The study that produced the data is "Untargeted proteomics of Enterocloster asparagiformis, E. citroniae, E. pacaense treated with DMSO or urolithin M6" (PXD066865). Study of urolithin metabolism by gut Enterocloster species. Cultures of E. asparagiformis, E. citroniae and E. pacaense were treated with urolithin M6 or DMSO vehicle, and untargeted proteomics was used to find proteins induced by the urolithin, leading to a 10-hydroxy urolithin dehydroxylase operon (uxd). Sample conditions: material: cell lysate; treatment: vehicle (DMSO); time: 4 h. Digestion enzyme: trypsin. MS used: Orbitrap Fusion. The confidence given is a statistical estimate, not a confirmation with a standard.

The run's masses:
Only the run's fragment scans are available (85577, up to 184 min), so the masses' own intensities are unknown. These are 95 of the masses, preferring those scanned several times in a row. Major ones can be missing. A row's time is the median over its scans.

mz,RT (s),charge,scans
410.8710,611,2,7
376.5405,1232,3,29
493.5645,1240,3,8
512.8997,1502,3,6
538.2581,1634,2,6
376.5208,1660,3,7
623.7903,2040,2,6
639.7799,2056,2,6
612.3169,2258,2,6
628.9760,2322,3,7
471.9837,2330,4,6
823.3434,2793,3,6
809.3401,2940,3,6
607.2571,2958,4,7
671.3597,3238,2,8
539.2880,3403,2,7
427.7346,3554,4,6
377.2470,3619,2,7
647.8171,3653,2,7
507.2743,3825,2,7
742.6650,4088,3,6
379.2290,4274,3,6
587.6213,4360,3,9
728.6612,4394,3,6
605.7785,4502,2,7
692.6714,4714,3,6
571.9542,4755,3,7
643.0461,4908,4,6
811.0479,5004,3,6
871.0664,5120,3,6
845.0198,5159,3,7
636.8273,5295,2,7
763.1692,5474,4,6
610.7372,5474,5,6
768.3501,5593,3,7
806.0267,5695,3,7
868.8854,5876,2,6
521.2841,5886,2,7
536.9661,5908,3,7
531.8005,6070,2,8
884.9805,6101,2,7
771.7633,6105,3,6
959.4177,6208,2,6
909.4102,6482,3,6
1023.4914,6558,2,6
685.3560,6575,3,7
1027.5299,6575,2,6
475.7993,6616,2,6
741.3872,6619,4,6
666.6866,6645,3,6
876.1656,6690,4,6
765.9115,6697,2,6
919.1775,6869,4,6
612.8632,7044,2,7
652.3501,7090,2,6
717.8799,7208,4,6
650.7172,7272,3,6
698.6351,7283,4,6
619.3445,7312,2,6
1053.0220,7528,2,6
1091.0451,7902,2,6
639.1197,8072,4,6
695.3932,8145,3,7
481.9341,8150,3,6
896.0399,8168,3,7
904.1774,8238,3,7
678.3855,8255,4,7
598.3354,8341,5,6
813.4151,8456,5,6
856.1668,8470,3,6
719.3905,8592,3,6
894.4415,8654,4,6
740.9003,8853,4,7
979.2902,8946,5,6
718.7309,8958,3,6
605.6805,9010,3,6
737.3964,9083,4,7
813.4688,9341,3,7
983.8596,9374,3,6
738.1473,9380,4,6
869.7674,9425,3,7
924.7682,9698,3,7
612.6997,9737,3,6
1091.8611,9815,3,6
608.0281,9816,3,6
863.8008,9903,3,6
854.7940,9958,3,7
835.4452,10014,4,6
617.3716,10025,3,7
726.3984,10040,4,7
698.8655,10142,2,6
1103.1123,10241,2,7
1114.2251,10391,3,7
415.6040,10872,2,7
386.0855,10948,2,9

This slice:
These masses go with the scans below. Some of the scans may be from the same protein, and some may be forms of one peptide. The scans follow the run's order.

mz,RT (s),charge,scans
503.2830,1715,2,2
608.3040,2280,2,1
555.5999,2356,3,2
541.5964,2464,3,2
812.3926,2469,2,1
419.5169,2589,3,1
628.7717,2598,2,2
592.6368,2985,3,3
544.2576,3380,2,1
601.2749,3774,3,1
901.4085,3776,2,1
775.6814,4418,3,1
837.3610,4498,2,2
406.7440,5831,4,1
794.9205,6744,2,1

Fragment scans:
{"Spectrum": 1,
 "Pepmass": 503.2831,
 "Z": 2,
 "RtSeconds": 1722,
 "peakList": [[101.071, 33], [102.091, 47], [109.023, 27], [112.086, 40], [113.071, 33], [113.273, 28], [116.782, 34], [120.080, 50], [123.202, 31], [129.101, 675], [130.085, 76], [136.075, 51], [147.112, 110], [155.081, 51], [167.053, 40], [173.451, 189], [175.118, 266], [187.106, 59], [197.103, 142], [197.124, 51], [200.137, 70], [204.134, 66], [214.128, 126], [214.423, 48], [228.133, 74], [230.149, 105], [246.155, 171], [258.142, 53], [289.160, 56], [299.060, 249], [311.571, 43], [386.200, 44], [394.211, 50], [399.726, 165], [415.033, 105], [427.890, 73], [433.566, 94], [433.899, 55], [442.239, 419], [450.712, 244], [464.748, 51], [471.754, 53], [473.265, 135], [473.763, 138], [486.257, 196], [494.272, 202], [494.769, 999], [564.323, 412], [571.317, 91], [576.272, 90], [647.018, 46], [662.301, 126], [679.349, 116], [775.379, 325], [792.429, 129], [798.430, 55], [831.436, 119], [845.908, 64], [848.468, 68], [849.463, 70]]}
Assigned peaks: y1 +R (175.118) | y2 +N (289.160) | y4 +KF (564.323) | y5 +D (679.349) | y6 +I (792.429) | b2 +GR (214.128) | b4 +ID (442.239) | b7 +KFN (831.436) | b2-NH3 (197.103) | parent-H2O(2+) (494.272) | parent-NH3(2+) (494.769) | imm R-NH3 (112.086) | imm F (120.080)
Candidate sequences: {"GRIDKFNR": "98%"}
Source protein: Large ribosomal subunit protein bL31 (rpmE, A0AA41FCZ9, Enterocloster citroniae)

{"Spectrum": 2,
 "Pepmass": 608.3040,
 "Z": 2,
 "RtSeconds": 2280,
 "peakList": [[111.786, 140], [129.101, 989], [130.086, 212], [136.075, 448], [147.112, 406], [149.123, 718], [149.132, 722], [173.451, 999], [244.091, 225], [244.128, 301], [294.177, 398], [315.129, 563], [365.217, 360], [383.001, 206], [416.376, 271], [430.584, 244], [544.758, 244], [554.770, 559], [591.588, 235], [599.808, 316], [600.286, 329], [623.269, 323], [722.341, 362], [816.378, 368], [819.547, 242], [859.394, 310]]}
Assigned peaks: y1 +K (147.112) | y5 (623.269) | y6 +V (722.341) | y7 +H (859.394) | b2 +KD (244.128) | y1-H2O (129.101) | y1-NH3 (130.086)
Candidate sequences: {"KDIHVEVC[+58.0055]SK": "90%"}
Source protein: Large ribosomal subunit protein bL31 (rpmE, A0AA41FCZ9, Enterocloster citroniae)

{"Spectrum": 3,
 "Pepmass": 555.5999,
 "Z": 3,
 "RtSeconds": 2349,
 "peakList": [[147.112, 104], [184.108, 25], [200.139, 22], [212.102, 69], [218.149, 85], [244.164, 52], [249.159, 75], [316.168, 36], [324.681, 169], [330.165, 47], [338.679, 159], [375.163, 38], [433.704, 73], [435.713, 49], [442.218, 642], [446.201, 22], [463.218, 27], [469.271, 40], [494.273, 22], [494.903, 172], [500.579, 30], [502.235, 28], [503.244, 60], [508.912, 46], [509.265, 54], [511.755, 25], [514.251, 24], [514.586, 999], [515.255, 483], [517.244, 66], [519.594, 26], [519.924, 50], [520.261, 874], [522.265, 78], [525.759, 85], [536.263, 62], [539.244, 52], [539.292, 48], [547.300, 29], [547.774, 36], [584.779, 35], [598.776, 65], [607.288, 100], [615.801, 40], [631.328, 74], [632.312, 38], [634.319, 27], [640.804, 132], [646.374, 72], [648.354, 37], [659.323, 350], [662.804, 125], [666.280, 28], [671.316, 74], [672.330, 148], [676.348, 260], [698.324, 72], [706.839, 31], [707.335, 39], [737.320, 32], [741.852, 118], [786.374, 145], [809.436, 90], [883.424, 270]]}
Assigned peaks: y1 +K (147.112) | y2 +A (218.149) | y4 +YQ (509.265) | y5 +Y (672.330) | y6 +N (786.374) | y7 +P (883.424) | y7(2+) (442.218) | y2-H2O (200.139) | y7-NH3(2+) (433.704) | y8-NH3(2+) (502.235) | PNY internal (375.163) | PNYYQ internal (666.280) | PNYYQA internal (737.320)
Candidate sequences: {"[+42.0106]-M[+15.9949]REGIHPNYYQAK": "98%"}
Source protein: a variant or close relative of Large ribosomal subunit protein bL31 (rpmE, A0AA41FCZ9, Enterocloster citroniae)

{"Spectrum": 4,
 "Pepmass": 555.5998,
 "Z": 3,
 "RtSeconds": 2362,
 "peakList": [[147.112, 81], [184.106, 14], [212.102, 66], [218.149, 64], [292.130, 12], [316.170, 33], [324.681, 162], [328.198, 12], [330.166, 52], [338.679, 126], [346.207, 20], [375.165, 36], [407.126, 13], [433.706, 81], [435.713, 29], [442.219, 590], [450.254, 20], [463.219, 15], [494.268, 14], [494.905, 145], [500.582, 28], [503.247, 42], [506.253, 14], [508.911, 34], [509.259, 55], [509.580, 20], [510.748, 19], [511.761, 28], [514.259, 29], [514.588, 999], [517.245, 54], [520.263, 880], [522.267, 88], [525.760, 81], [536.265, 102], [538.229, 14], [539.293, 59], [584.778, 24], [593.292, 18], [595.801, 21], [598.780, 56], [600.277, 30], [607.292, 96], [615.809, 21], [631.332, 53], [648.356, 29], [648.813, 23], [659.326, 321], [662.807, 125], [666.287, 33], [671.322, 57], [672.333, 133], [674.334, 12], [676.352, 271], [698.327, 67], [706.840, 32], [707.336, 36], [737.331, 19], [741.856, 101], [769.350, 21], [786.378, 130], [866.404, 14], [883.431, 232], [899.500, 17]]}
Same precursor as scan 3 and at about the same time. The peaks in common include that scan's y1, y2, y5, y6, y7 and y7(2+).
Assigned peaks: y1 +K (147.112) | y2 +A (218.149) | y3 +Q (346.207) | y5 +YY (672.333) | y6 +N (786.378) | y7 +P (883.431) | y7(2+) (442.219) | y8(2+) +H (510.748) | y10(2+) +GI (595.801) | y3-H2O (328.198) | y6-NH3 (769.350) | y7-NH3 (866.404) | y7-NH3(2+) (433.706) | PNY internal (375.165) | PNYY internal (538.229) | PNYYQ internal (666.287)
Candidate sequences: {"[+42.0106]-M[+15.9949]REGIHPNYYQAK": "99%"}
Source protein: a variant or close relative of Large ribosomal subunit protein bL31 (rpmE, A0AA41FCZ9, Enterocloster citroniae)

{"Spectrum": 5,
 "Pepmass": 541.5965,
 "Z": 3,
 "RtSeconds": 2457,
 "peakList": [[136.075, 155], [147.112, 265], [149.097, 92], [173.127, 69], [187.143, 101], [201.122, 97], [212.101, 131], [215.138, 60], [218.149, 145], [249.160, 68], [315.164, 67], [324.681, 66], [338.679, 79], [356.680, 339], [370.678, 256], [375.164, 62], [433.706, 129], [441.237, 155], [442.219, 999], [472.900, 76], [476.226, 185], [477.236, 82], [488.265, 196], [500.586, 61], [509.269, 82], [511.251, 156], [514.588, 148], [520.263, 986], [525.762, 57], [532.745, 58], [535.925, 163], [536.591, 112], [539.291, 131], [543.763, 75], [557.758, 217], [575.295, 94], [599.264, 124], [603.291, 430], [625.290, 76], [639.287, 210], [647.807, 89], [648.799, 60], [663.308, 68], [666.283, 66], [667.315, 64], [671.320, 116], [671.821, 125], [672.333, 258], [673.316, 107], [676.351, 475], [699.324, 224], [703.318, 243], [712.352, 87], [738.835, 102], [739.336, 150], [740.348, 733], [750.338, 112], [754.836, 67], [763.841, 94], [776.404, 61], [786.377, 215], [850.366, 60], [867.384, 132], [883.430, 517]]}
Compared with scan 4, this peptide measures about 42.01 Da lighter. The peaks in common include scan 4's y1, y2, y5, y6, y7 and y7(2+).
Assigned peaks: y1 +K (147.112) | y2 +A (218.149) | y4 +YQ (509.269) | y5 +Y (672.333) | y6 +N (786.377) | y7 +P (883.430) | y7(2+) (442.219) | b5 (603.291) | b6 +H (740.348) | b6(2+) (370.678) | b8(2+) +PN (476.226) | b9(2+) +Y (557.758) | b10(2+) +Y (639.287) | b11(2+) +Q (703.318) | b12(2+) +A (738.835) | y2-NH3 (201.122) | y7-NH3(2+) (433.706) | b5-CH4SO (539.291) | b6-CH4SO (676.351) | a5 (575.295) | a6 (712.352) | parent-CH4SO(3+) (520.263) | parent-NH3(3+) (535.925) | PN internal (212.101) | PNY internal (375.164) | PNYYQ internal (666.283) | imm Y (136.075) | b12(2+) iso1 (739.336)
Candidate sequences: {"M[+15.9949]REGIHPNYYQAK": "99%"}
Source protein: a variant or close relative of Large ribosomal subunit protein bL31 (rpmE, A0AA41FCZ9, Enterocloster citroniae)

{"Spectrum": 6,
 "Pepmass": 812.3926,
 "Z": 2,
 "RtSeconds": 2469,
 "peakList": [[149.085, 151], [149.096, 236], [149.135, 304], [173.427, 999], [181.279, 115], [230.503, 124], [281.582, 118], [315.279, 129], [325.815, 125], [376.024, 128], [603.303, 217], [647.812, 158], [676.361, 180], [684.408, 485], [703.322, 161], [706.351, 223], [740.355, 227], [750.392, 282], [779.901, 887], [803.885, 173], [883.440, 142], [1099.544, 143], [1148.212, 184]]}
Assigned peaks: y7 (883.440) | b5 (603.303) | b6 +H (740.355) | b11(2+) (703.322)
Candidate sequences: {"M[+15.9949]REGIHPNYYQAK at M+1": "75%"}
Source protein: a variant or close relative of Large ribosomal subunit protein bL31 (rpmE, A0AA41FCZ9, Enterocloster citroniae), if the peptide is right

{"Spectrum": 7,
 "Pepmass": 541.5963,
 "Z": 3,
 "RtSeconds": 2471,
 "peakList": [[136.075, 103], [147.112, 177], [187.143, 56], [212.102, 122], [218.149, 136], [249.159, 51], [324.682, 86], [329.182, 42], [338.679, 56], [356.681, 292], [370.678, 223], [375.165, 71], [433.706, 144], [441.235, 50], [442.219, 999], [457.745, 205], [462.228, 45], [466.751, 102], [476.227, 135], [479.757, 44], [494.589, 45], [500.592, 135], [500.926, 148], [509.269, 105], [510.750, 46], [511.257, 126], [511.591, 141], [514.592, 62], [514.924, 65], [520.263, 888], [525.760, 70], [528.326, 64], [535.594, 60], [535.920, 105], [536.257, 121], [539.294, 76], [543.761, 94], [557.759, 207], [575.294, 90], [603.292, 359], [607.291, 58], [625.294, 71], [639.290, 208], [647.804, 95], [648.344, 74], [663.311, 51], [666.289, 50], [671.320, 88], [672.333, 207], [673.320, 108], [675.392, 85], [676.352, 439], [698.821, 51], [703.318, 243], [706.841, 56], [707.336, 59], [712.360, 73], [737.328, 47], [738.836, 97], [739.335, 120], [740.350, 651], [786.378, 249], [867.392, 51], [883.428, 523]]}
The same precursor as scan 5 and at about the same time. Shared peaks include scan 5's b12(2+), y1, y2, y4, y5, y6, y7 and y7(2+).
Assigned peaks: y1 +K (147.112) | y2 +A (218.149) | y4 +YQ (509.269) | y5 +Y (672.333) | y6 +N (786.378) | y7 +P (883.428) | y7(2+) (442.219) | y8(2+) +H (510.750) | b5 (603.292) | b6 +H (740.350) | b6(2+) (370.678) | b8(2+) +PN (476.227) | b9(2+) +Y (557.759) | b10(2+) +Y (639.290) | b11(2+) +Q (703.318) | b12(2+) +A (738.836) | y3-NH3 (329.182) | y7-NH3(2+) (433.706) | b5-CH4SO (539.294) | b6-CH4SO (676.352) | a5 (575.294) | a6 (712.360) | parent-CH4SO(3+) (520.263) | parent-H2O(3+) (535.594) | parent-NH3(3+) (535.920) | PN internal (212.102) | PNY internal (375.165) | PNYYQ internal (666.289) | PNYYQA internal (737.328) | imm Y (136.075) | parent-NH3(3+) iso1 (536.257) | b12(2+) iso1 (739.335)
Candidate sequences: {"M[+15.9949]REGIHPNYYQAK": "99%"}
Source protein: a variant or close relative of Large ribosomal subunit protein bL31 (rpmE, A0AA41FCZ9, Enterocloster citroniae)

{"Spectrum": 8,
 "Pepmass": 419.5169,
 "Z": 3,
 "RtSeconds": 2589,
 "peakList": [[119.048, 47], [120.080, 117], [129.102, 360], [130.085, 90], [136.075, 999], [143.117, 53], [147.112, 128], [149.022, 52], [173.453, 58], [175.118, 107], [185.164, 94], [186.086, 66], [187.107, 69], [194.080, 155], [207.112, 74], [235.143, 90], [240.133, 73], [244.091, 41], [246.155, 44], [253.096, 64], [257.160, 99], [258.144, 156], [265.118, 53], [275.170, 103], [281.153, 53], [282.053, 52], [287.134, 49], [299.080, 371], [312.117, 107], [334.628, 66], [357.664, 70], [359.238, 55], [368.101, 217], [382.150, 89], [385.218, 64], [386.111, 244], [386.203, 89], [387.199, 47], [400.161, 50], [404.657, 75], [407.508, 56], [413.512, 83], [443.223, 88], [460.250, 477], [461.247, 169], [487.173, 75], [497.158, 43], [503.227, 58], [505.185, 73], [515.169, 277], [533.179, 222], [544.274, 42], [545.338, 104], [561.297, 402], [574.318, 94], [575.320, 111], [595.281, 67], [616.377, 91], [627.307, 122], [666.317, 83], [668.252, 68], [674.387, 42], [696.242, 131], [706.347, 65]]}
Assigned peaks: y1 +K (147.112) | y2 +Q (275.170) | y4 +GQ (460.250) | y5 +T (561.297) | y5(2+) (281.153) | b2 +C[+58.0055]H (299.080) | b3 +S (386.111) | b4 +F (533.179) | b5 +Y (696.242) | y1-H2O (129.102) | y1-NH3 (130.085) | y2-H2O (257.160) | y2-NH3 (258.144) | y3-H2O (385.218) | y3-NH3 (386.203) | y4-NH3 (443.223) | y5-NH3 (544.274) | y6-H2O (706.347) | b3-H2O (368.101) | b4-H2O (515.169) | a4 (505.185) | parent-H2O(3+) (413.512) | GQ internal (186.086) | YT internal (265.118) | TGQ internal (287.134) | imm F (120.080) | imm Y (136.075)
Candidate sequences: {"C[+58.0055]HSFYTGQQK": "90%"}
Source protein: Large ribosomal subunit protein bL31 (rpmE, A0AA41FCZ9, Enterocloster citroniae)

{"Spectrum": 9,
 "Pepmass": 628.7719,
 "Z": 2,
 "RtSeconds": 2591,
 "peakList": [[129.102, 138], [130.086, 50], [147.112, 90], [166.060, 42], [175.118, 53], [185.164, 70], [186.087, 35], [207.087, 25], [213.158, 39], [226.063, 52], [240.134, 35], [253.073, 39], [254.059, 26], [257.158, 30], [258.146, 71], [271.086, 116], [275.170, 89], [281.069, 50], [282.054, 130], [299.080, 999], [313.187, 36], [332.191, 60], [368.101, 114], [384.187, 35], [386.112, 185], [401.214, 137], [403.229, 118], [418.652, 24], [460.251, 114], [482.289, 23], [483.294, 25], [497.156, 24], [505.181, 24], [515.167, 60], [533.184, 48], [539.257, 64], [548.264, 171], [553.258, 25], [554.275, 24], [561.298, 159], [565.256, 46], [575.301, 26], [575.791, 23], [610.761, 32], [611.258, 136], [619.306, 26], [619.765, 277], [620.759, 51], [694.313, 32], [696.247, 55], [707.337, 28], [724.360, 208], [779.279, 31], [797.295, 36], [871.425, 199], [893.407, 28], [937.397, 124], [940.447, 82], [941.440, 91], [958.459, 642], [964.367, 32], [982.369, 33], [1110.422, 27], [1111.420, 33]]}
The same neutral mass as scan 8, at another charge and at about the same time. Shared peaks include that scan's b2, b3, b4, b5, y1, y2, y4 and y5.
Assigned peaks: y1 +K (147.112) | y2 +Q (275.170) | y3 +Q (403.229) | y4 +G (460.251) | y5 +T (561.298) | y6 +Y (724.360) | y7 +F (871.425) | y8 +S (958.459) | y9(2+) +H (548.264) | b2 +C[+58.0055]H (299.080) | b3 +S (386.112) | b4 +F (533.184) | b5 +Y (696.247) | b6 +T (797.295) | b8 +GQ (982.369) | b9 +Q (1110.422) | y1-H2O (129.102) | y1-NH3 (130.086) | y2-H2O (257.158) | y2-NH3 (258.146) | y6-NH3 (707.337) | y8-H2O (940.447) | y8-NH3 (941.440) | y9-H2O(2+) (539.257) | b2-H2O (281.069) | b3-H2O (368.101) | b4-H2O (515.167) | b6-H2O (779.279) | b7-H2O(2+) (418.652) | b8-H2O (964.367) | a2 (271.086) | parent-H2O(2+) (619.765) | GQ internal (186.087) | b9 iso1 (1111.420)
Candidate sequences: {"C[+58.0055]HSFYTGQQK": "90%"}
Source protein: Large ribosomal subunit protein bL31 (rpmE, A0AA41FCZ9, Enterocloster citroniae)

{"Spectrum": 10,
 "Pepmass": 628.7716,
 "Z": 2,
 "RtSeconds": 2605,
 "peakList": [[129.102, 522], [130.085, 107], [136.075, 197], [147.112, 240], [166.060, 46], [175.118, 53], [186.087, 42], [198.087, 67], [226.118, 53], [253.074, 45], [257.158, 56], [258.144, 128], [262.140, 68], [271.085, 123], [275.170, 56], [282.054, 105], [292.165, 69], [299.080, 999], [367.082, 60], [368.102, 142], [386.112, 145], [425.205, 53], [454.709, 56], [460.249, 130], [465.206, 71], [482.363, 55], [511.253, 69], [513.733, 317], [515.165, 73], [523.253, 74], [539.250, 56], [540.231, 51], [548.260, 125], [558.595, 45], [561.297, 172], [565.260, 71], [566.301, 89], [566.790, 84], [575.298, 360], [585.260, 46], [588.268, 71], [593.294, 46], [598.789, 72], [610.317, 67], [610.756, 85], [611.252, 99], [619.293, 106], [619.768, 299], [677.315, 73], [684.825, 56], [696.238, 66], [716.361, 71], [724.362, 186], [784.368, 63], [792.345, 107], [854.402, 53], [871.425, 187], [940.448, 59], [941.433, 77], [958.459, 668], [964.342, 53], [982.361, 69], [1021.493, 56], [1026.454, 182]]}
Same neutral mass as scan 8, at another charge and at about the same time. Shared peaks include that scan's b2, b3, b5, y1, y2, y4 and y5.
Assigned peaks: y1 +K (147.112) | y2 +Q (275.170) | y4 +GQ (460.249) | y5 +T (561.297) | y6 +Y (724.362) | y7 +F (871.425) | y8 +S (958.459) | y9(2+) +H (548.260) | b2 +C[+58.0055]H (299.080) | b3 +S (386.112) | b5 +FY (696.238) | b8 +TGQ (982.361) | y1-H2O (129.102) | y1-NH3 (130.085) | y2-H2O (257.158) | y2-NH3 (258.144) | y7-NH3 (854.402) | y8-H2O (940.448) | y8-NH3 (941.433) | y9-H2O(2+) (539.250) | b3-H2O (368.102) | b4-H2O (515.165) | a2 (271.085) | parent-H2O(2+) (619.768) | GQ internal (186.087) | imm Y (136.075)
Candidate sequences: {"C[+58.0055]HSFYTGQQK": "90%"}
Source protein: Large ribosomal subunit protein bL31 (rpmE, A0AA41FCZ9, Enterocloster citroniae)

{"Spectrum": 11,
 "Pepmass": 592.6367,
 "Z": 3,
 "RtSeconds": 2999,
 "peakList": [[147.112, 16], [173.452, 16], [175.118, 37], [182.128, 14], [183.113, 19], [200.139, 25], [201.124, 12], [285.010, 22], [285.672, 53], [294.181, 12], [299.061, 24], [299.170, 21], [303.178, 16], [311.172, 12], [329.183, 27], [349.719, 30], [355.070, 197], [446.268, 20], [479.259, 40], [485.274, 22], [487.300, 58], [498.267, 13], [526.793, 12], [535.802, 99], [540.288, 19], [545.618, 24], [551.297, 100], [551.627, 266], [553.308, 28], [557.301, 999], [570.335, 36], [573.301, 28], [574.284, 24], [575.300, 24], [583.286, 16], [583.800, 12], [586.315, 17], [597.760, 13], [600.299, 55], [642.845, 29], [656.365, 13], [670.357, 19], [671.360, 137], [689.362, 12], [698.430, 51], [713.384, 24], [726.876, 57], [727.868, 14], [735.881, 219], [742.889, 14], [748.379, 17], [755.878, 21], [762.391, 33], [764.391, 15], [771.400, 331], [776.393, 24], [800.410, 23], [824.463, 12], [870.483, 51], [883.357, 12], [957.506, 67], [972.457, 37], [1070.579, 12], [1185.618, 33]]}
Assigned peaks: no assignments
Candidate sequences: unidentified

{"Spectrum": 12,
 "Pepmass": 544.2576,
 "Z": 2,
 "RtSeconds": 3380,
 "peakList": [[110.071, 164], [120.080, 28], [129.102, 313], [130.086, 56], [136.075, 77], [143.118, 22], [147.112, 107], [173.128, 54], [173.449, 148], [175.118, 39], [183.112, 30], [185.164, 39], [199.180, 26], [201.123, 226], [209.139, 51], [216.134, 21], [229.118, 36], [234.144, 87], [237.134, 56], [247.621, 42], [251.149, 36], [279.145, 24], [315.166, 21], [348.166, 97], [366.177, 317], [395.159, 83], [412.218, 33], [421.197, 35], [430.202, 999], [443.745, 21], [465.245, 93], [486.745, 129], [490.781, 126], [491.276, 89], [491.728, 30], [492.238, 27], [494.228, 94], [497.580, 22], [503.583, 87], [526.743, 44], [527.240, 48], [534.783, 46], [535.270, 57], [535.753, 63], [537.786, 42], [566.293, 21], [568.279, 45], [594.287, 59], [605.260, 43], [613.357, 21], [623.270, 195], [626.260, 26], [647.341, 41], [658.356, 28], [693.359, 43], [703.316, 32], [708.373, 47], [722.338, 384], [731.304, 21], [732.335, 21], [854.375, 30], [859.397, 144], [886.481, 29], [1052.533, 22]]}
Against scan 2, the neutral mass is about 128.09 Da lighter. Shared peaks include scan 2's y1, y5, y6 and y7.
Assigned peaks: y1 +K (147.112) | y2 +S (234.144) | y3 +C[+58.0055] (395.159) | y4 +V (494.228) | y5 +E (623.270) | y6 +V (722.338) | y7 +H (859.397) | y7(2+) (430.202) | y8(2+) +I (486.745) | b2 +DI (229.118) | b3 +H (366.177) | b4 +V (465.245) | b5 +E (594.287) | b6 +V (693.359) | b7 +C[+58.0055] (854.375) | y1-H2O (129.102) | y1-NH3 (130.086) | y2-H2O (216.134) | y5-H2O (605.260) | y7-H2O(2+) (421.197) | b3-H2O (348.166) | a2 (201.123) | a5 (566.293) | HV-CO internal (209.139) | HV internal (237.134) | IH internal (251.149) | imm H (110.071)
Candidate sequences: {"DIHVEVC[+58.0055]SK": "90%"}
Source protein: Large ribosomal subunit protein bL31 (rpmE, A0AA41FCZ9, Enterocloster citroniae)

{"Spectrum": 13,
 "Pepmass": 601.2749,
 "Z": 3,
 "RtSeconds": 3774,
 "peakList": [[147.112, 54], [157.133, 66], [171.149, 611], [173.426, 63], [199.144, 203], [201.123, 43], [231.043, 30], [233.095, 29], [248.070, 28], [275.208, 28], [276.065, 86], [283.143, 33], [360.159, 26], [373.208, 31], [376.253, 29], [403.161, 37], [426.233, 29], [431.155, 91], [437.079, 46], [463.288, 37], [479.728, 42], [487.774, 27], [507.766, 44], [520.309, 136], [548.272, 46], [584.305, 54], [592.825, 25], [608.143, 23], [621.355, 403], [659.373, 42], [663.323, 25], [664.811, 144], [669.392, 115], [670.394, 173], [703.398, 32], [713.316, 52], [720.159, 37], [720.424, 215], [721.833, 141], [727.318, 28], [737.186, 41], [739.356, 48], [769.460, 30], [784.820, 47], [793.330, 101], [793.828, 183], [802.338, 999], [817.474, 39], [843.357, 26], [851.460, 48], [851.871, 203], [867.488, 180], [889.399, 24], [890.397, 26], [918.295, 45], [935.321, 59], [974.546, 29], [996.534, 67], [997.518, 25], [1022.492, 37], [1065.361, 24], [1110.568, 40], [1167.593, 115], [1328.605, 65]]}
Assigned peaks: y1 +K (147.112) | y2 +K (275.208) | y3 +T (376.253) | y4 +S (463.288) | y5 +G (520.309) | y6 +T (621.355) | y7 +V (720.424) | y8 +F (867.488) | y9 +E (996.534) | y10 +N (1110.568) | y11 +G (1167.593) | y11(2+) (584.305) | y12 +C[+58.0055] (1328.605) | y12(2+) (664.811) | y13(2+) +N (721.833) | y14(2+) +C[+58.0055] (802.338) | y15(2+) +V (851.871) | b2 +VV (199.144) | b3 +C[+58.0055] (360.159) | b8 (935.321) | y7-NH3 (703.398) | y13-NH3(2+) (713.316) | y14-H2O(2+) (793.330) | y14-NH3(2+) (793.828) | y15-NH3(2+) (843.357) | b8-NH3 (918.295) | b9-NH3 (1065.361) | a2 (171.149) | VT internal (201.123) | C[+58.0055]N-CO internal (248.070) | C[+58.0055]N internal (276.065) | C[+58.0055]NC[+58.0055] internal (437.079)
Candidate sequences: {"VVC[+58.0055]NC[+58.0055]GNEFVTGSTKK": "90%"}
Source protein: Large ribosomal subunit protein bL31 (rpmE, A0AA41FCZ9, Enterocloster citroniae)

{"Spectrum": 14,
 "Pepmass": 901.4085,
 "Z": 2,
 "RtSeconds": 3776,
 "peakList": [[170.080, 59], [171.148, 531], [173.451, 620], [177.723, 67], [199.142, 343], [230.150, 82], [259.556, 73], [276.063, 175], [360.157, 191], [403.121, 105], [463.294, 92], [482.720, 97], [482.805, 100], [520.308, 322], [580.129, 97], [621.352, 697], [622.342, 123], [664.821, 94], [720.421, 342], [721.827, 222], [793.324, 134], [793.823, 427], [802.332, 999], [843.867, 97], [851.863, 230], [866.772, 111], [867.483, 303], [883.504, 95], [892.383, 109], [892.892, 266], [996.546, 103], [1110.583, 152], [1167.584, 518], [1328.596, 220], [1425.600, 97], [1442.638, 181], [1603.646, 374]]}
The same neutral mass as scan 13, at another charge and at about the same time. Recurring here: that scan's y9, y10, y11, y12, y12(2+), y13(2+), y14(2+) and y15(2+).
Assigned peaks: y4 (463.294) | y5 +G (520.308) | y6 +T (621.352) | y7 +V (720.421) | y8 +F (867.483) | y9 +E (996.546) | y10 +N (1110.583) | y11 +G (1167.584) | y12 +C[+58.0055] (1328.596) | y12(2+) (664.821) | y13 +N (1442.638) | y13(2+) (721.827) | y14 +C[+58.0055] (1603.646) | y14(2+) (802.332) | y15(2+) +V (851.863) | b2 +VV (199.142) | b3 +C[+58.0055] (360.157) | y13-NH3 (1425.600) | y14-H2O(2+) (793.324) | y14-NH3(2+) (793.823) | a2 (171.148) | parent-H2O(2+) (892.383) | parent-NH3(2+) (892.892) | TK internal (230.150) | C[+58.0055]N internal (276.063)
Candidate sequences: {"VVC[+58.0055]NC[+58.0055]GNEFVTGSTKK": "90%"}
Source protein: Large ribosomal subunit protein bL31 (rpmE, A0AA41FCZ9, Enterocloster citroniae)

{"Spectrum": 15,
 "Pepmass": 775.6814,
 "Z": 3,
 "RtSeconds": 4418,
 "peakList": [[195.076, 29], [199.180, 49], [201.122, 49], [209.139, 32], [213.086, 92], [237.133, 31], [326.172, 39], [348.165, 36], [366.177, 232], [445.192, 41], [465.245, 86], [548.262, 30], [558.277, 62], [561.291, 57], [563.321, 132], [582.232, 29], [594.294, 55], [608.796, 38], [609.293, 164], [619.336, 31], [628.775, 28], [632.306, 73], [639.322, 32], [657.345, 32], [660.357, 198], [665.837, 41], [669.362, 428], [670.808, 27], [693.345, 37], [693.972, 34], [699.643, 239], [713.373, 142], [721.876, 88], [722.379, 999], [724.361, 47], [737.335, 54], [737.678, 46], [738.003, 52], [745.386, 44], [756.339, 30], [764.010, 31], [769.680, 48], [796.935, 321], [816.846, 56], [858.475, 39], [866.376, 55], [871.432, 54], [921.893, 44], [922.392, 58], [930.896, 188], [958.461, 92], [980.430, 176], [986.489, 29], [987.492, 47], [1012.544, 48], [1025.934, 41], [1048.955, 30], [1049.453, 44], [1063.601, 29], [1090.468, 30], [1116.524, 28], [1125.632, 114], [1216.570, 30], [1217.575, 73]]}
Against scan 9, this peptide measures about 1068.49 Da heavier. Shared peaks include scan 9's y5, y6, y7, y8 and y9(2+).
Assigned peaks: y5 (561.291) | y6 +Y (724.361) | y7 +F (871.432) | y8 +S (958.461) | y9(2+) +H (548.262) | y10(2+) +C[+58.0055] (628.775) | y13(2+) +C[+58.0055]SK (816.846) | y14(2+) +V (866.376) | y15(2+) +E (930.896) | y16(2+) +V (980.430) | y17(2+) +H (1048.955) | y17(3+) (699.643) | y18(3+) +I (737.335) | b3 +DIH (366.177) | b4 +V (465.245) | b5 +E (594.294) | b17(2+) (1025.934) | y15-H2O(2+) (921.893) | y15-NH3(2+) (922.392) | b3-H2O (348.165) | a2 (201.122) | parent-H2O(3+) (769.680) | y17(2+) iso1 (1049.453)
Candidate sequences: {"DIHVEVC[+58.0055]SKC[+58.0055]HSFYTGQQK": "90%"}
Source protein: Large ribosomal subunit protein bL31 (rpmE, A0AA41FCZ9, Enterocloster citroniae)

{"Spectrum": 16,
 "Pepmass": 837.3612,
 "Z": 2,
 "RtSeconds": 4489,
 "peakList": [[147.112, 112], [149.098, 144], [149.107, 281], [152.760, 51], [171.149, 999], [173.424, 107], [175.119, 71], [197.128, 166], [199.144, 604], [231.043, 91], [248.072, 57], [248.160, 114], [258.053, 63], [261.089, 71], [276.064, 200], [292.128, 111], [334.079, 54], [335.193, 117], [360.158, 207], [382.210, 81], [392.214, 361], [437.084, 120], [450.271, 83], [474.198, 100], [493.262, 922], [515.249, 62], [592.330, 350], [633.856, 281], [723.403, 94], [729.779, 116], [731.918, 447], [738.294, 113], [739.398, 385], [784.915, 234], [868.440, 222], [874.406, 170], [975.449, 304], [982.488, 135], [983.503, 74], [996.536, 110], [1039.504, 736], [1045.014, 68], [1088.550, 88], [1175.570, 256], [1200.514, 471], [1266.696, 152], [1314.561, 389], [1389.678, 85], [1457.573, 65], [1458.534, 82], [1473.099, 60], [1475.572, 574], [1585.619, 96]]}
Compared with scan 14, this peptide measures about 128.09 Da lighter. Recurring here: scan 14's b2 and b3. Shifted by that mass: scan 14's y4 to 335.193 (y3 here), y5 to 392.214 (y4 here), y6 to 493.262 (y5 here), y7 to 592.330 (y6 here), y8 to 739.398 (y7 here).
Assigned peaks: y1 +K (147.112) | y2 +T (248.160) | y3 +S (335.193) | y4 +G (392.214) | y5 +T (493.262) | y6 +V (592.330) | y7 +F (739.398) | y8 +E (868.440) | y9 +N (982.488) | y10 +G (1039.504) | y11 +C[+58.0055] (1200.514) | y12 +N (1314.561) | y13 +C[+58.0055] (1475.572) | y13(2+) (738.294) | b2 +VV (199.144) | b3 +C[+58.0055] (360.158) | b4 +N (474.198) | y13-H2O (1457.573) | y13-NH3 (1458.534) | y13-NH3(2+) (729.779) | a2 (171.149) | C[+58.0055]N-CO internal (248.072) | VC[+58.0055] internal (261.089) | C[+58.0055]N internal (276.064)
Candidate sequences: {"VVC[+58.0055]NC[+58.0055]GNEFVTGSTK": "90%"}
Source protein: Large ribosomal subunit protein bL31 (rpmE, A0AA41FCZ9, Enterocloster citroniae)

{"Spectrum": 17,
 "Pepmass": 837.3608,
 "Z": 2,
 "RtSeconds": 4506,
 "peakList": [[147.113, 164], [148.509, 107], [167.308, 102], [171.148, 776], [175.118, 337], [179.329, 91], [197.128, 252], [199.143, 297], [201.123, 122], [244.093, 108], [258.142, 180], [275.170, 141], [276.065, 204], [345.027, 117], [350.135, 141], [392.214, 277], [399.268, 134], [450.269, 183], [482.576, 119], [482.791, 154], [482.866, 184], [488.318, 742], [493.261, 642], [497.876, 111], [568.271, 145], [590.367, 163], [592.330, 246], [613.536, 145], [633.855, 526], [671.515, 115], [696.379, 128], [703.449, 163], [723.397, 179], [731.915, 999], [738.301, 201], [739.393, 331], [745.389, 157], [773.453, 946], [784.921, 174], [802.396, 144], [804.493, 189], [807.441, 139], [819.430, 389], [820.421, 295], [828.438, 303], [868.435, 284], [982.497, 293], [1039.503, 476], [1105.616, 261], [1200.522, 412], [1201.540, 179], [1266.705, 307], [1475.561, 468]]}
The same precursor as scan 16 and at about the same time. The peaks in common include scan 16's y6, y7, y8, y9, y10, y11, y13 and y13(2+).
Assigned peaks: y1 +K (147.113) | y4 +GST (392.214) | y5 +T (493.261) | y6 +V (592.330) | y7 +F (739.393) | y8 +E (868.435) | y9 +N (982.497) | y10 +G (1039.503) | y11 +C[+58.0055] (1200.522) | y13 +C[+58.0055]N (1475.561) | y13(2+) (738.301) | b2 +VV (199.143) | a2 (171.148) | VTG internal (258.142)
Candidate sequences: {"VVC[+58.0055]NC[+58.0055]GNEFVTGSTK": "90%"}
Source protein: Large ribosomal subunit protein bL31 (rpmE, A0AA41FCZ9, Enterocloster citroniae)

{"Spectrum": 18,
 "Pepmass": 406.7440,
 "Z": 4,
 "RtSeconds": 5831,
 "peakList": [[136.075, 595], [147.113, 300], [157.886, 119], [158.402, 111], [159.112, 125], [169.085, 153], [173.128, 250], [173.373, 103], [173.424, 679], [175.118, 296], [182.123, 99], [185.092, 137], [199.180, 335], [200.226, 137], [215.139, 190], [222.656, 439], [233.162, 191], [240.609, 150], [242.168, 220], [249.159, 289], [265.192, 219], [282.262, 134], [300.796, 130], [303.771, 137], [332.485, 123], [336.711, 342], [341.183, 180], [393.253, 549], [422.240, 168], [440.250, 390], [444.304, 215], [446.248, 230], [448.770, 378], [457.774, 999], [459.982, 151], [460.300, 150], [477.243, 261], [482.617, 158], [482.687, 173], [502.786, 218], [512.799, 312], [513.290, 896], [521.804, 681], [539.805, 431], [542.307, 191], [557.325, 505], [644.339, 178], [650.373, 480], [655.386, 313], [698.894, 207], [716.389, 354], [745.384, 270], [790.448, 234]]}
Assigned peaks: y1 +R (175.118) | y3 +RI (444.304) | y3(2+) (222.656) | y5(2+) +ID (336.711) | y6(2+) +I (393.253) | y7(2+) +E (457.774) | y8(2+) +Q (521.804) | y9(2+) +A (557.325) | y11(2+) +SV (650.373) | y12(2+) +P (698.894) | y4-NH3 (542.307) | y5-NH3 (655.386) | y7-H2O(2+) (448.770) | y8-H2O(2+) (512.799) | y8-NH3(2+) (513.290) | PS internal (185.092)
Candidate sequences: {"VKPSVAQEIIDRIR": "99%"}
Source protein: Thiamine pyrophosphate-binding protein (WMQ36_26390, A0ABV1DFB8, Enterocloster hominis)

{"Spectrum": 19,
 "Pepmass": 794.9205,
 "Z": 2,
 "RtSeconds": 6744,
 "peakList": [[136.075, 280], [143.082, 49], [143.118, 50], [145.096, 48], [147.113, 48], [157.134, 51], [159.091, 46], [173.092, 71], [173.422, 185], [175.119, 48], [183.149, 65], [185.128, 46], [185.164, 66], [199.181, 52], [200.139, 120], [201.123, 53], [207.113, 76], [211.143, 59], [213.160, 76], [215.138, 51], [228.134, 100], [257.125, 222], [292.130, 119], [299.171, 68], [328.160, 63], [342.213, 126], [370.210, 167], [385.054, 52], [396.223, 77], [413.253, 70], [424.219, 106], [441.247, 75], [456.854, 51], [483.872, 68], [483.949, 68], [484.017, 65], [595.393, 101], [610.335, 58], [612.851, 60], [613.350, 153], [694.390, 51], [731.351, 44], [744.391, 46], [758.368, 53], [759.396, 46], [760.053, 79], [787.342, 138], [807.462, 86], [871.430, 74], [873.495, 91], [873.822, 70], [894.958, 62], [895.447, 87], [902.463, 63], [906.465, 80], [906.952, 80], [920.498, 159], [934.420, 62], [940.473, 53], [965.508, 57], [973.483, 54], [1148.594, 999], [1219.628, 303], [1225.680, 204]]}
Assigned peaks: y1 +R (175.119) | y6 (694.390) | y7 +I (807.462) | y10 +PED (1148.594) | y11 +A (1219.628) | y14(2+) +ANI (759.396) | b2 +AA (143.082) | b3 +N (257.125) | b4 +I (370.210) | b5 +A (441.247) | b9 (895.447) | b5-NH3 (424.219) | a4 (342.213) | a5 (413.253) | ANI internal (299.171) | NIAP internal (396.223)
Candidate sequences: {"AANIAPEDIVVSSFR": "99%"}
Source protein: Flagellar basal-body M-ring protein/flagellar hook-basal body protein fliF (ABID13_002040, A0ABV2FWL9, Enterocloster citroniae)

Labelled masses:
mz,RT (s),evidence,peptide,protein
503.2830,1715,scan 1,GRIDKFNR,rpmE
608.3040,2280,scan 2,KDIHVEVC[+58.0055]SK,rpmE
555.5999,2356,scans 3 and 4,[+42.0106]-M[+15.9949]REGIHPNYYQAK,a variant or close relative of rpmE
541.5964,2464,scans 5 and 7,M[+15.9949]REGIHPNYYQAK,a variant or close relative of rpmE
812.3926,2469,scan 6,M[+15.9949]REGIHPNYYQAK at M+1 (uncertain),"a variant or close relative of rpmE, if the peptide is right"
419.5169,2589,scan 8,C[+58.0055]HSFYTGQQK,rpmE
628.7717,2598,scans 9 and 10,C[+58.0055]HSFYTGQQK,rpmE
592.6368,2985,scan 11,unknown,-
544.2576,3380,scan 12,DIHVEVC[+58.0055]SK,rpmE
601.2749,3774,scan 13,VVC[+58.0055]NC[+58.0055]GNEFVTGSTKK,rpmE
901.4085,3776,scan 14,VVC[+58.0055]NC[+58.0055]GNEFVTGSTKK,rpmE
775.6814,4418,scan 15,DIHVEVC[+58.0055]SKC[+58.0055]HSFYTGQQK,rpmE
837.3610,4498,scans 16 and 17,VVC[+58.0055]NC[+58.0055]GNEFVTGSTK,rpmE
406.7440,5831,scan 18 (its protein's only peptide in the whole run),VKPSVAQEIIDRIR,Thiamine pyrophosphate-binding protein (A0ABV1DFB8) (rests on one peptide)
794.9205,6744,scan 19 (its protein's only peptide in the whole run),AANIAPEDIVVSSFR,Flagellar basal-body M-ring protein/flagellar hook-basal body protein fliF (A0ABV2FWL9) (rests on one peptide)

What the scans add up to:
- Scans 1, 2, 3, 4, 5, 7, 8, 9, 10, 12, 13, 14, 15, 16 and 17: 8 peptides of Large ribosomal subunit protein bL31 (rpmE, A0AA41FCZ9, Enterocloster citroniae) or of its close relatives. Scan 6 may belong here too.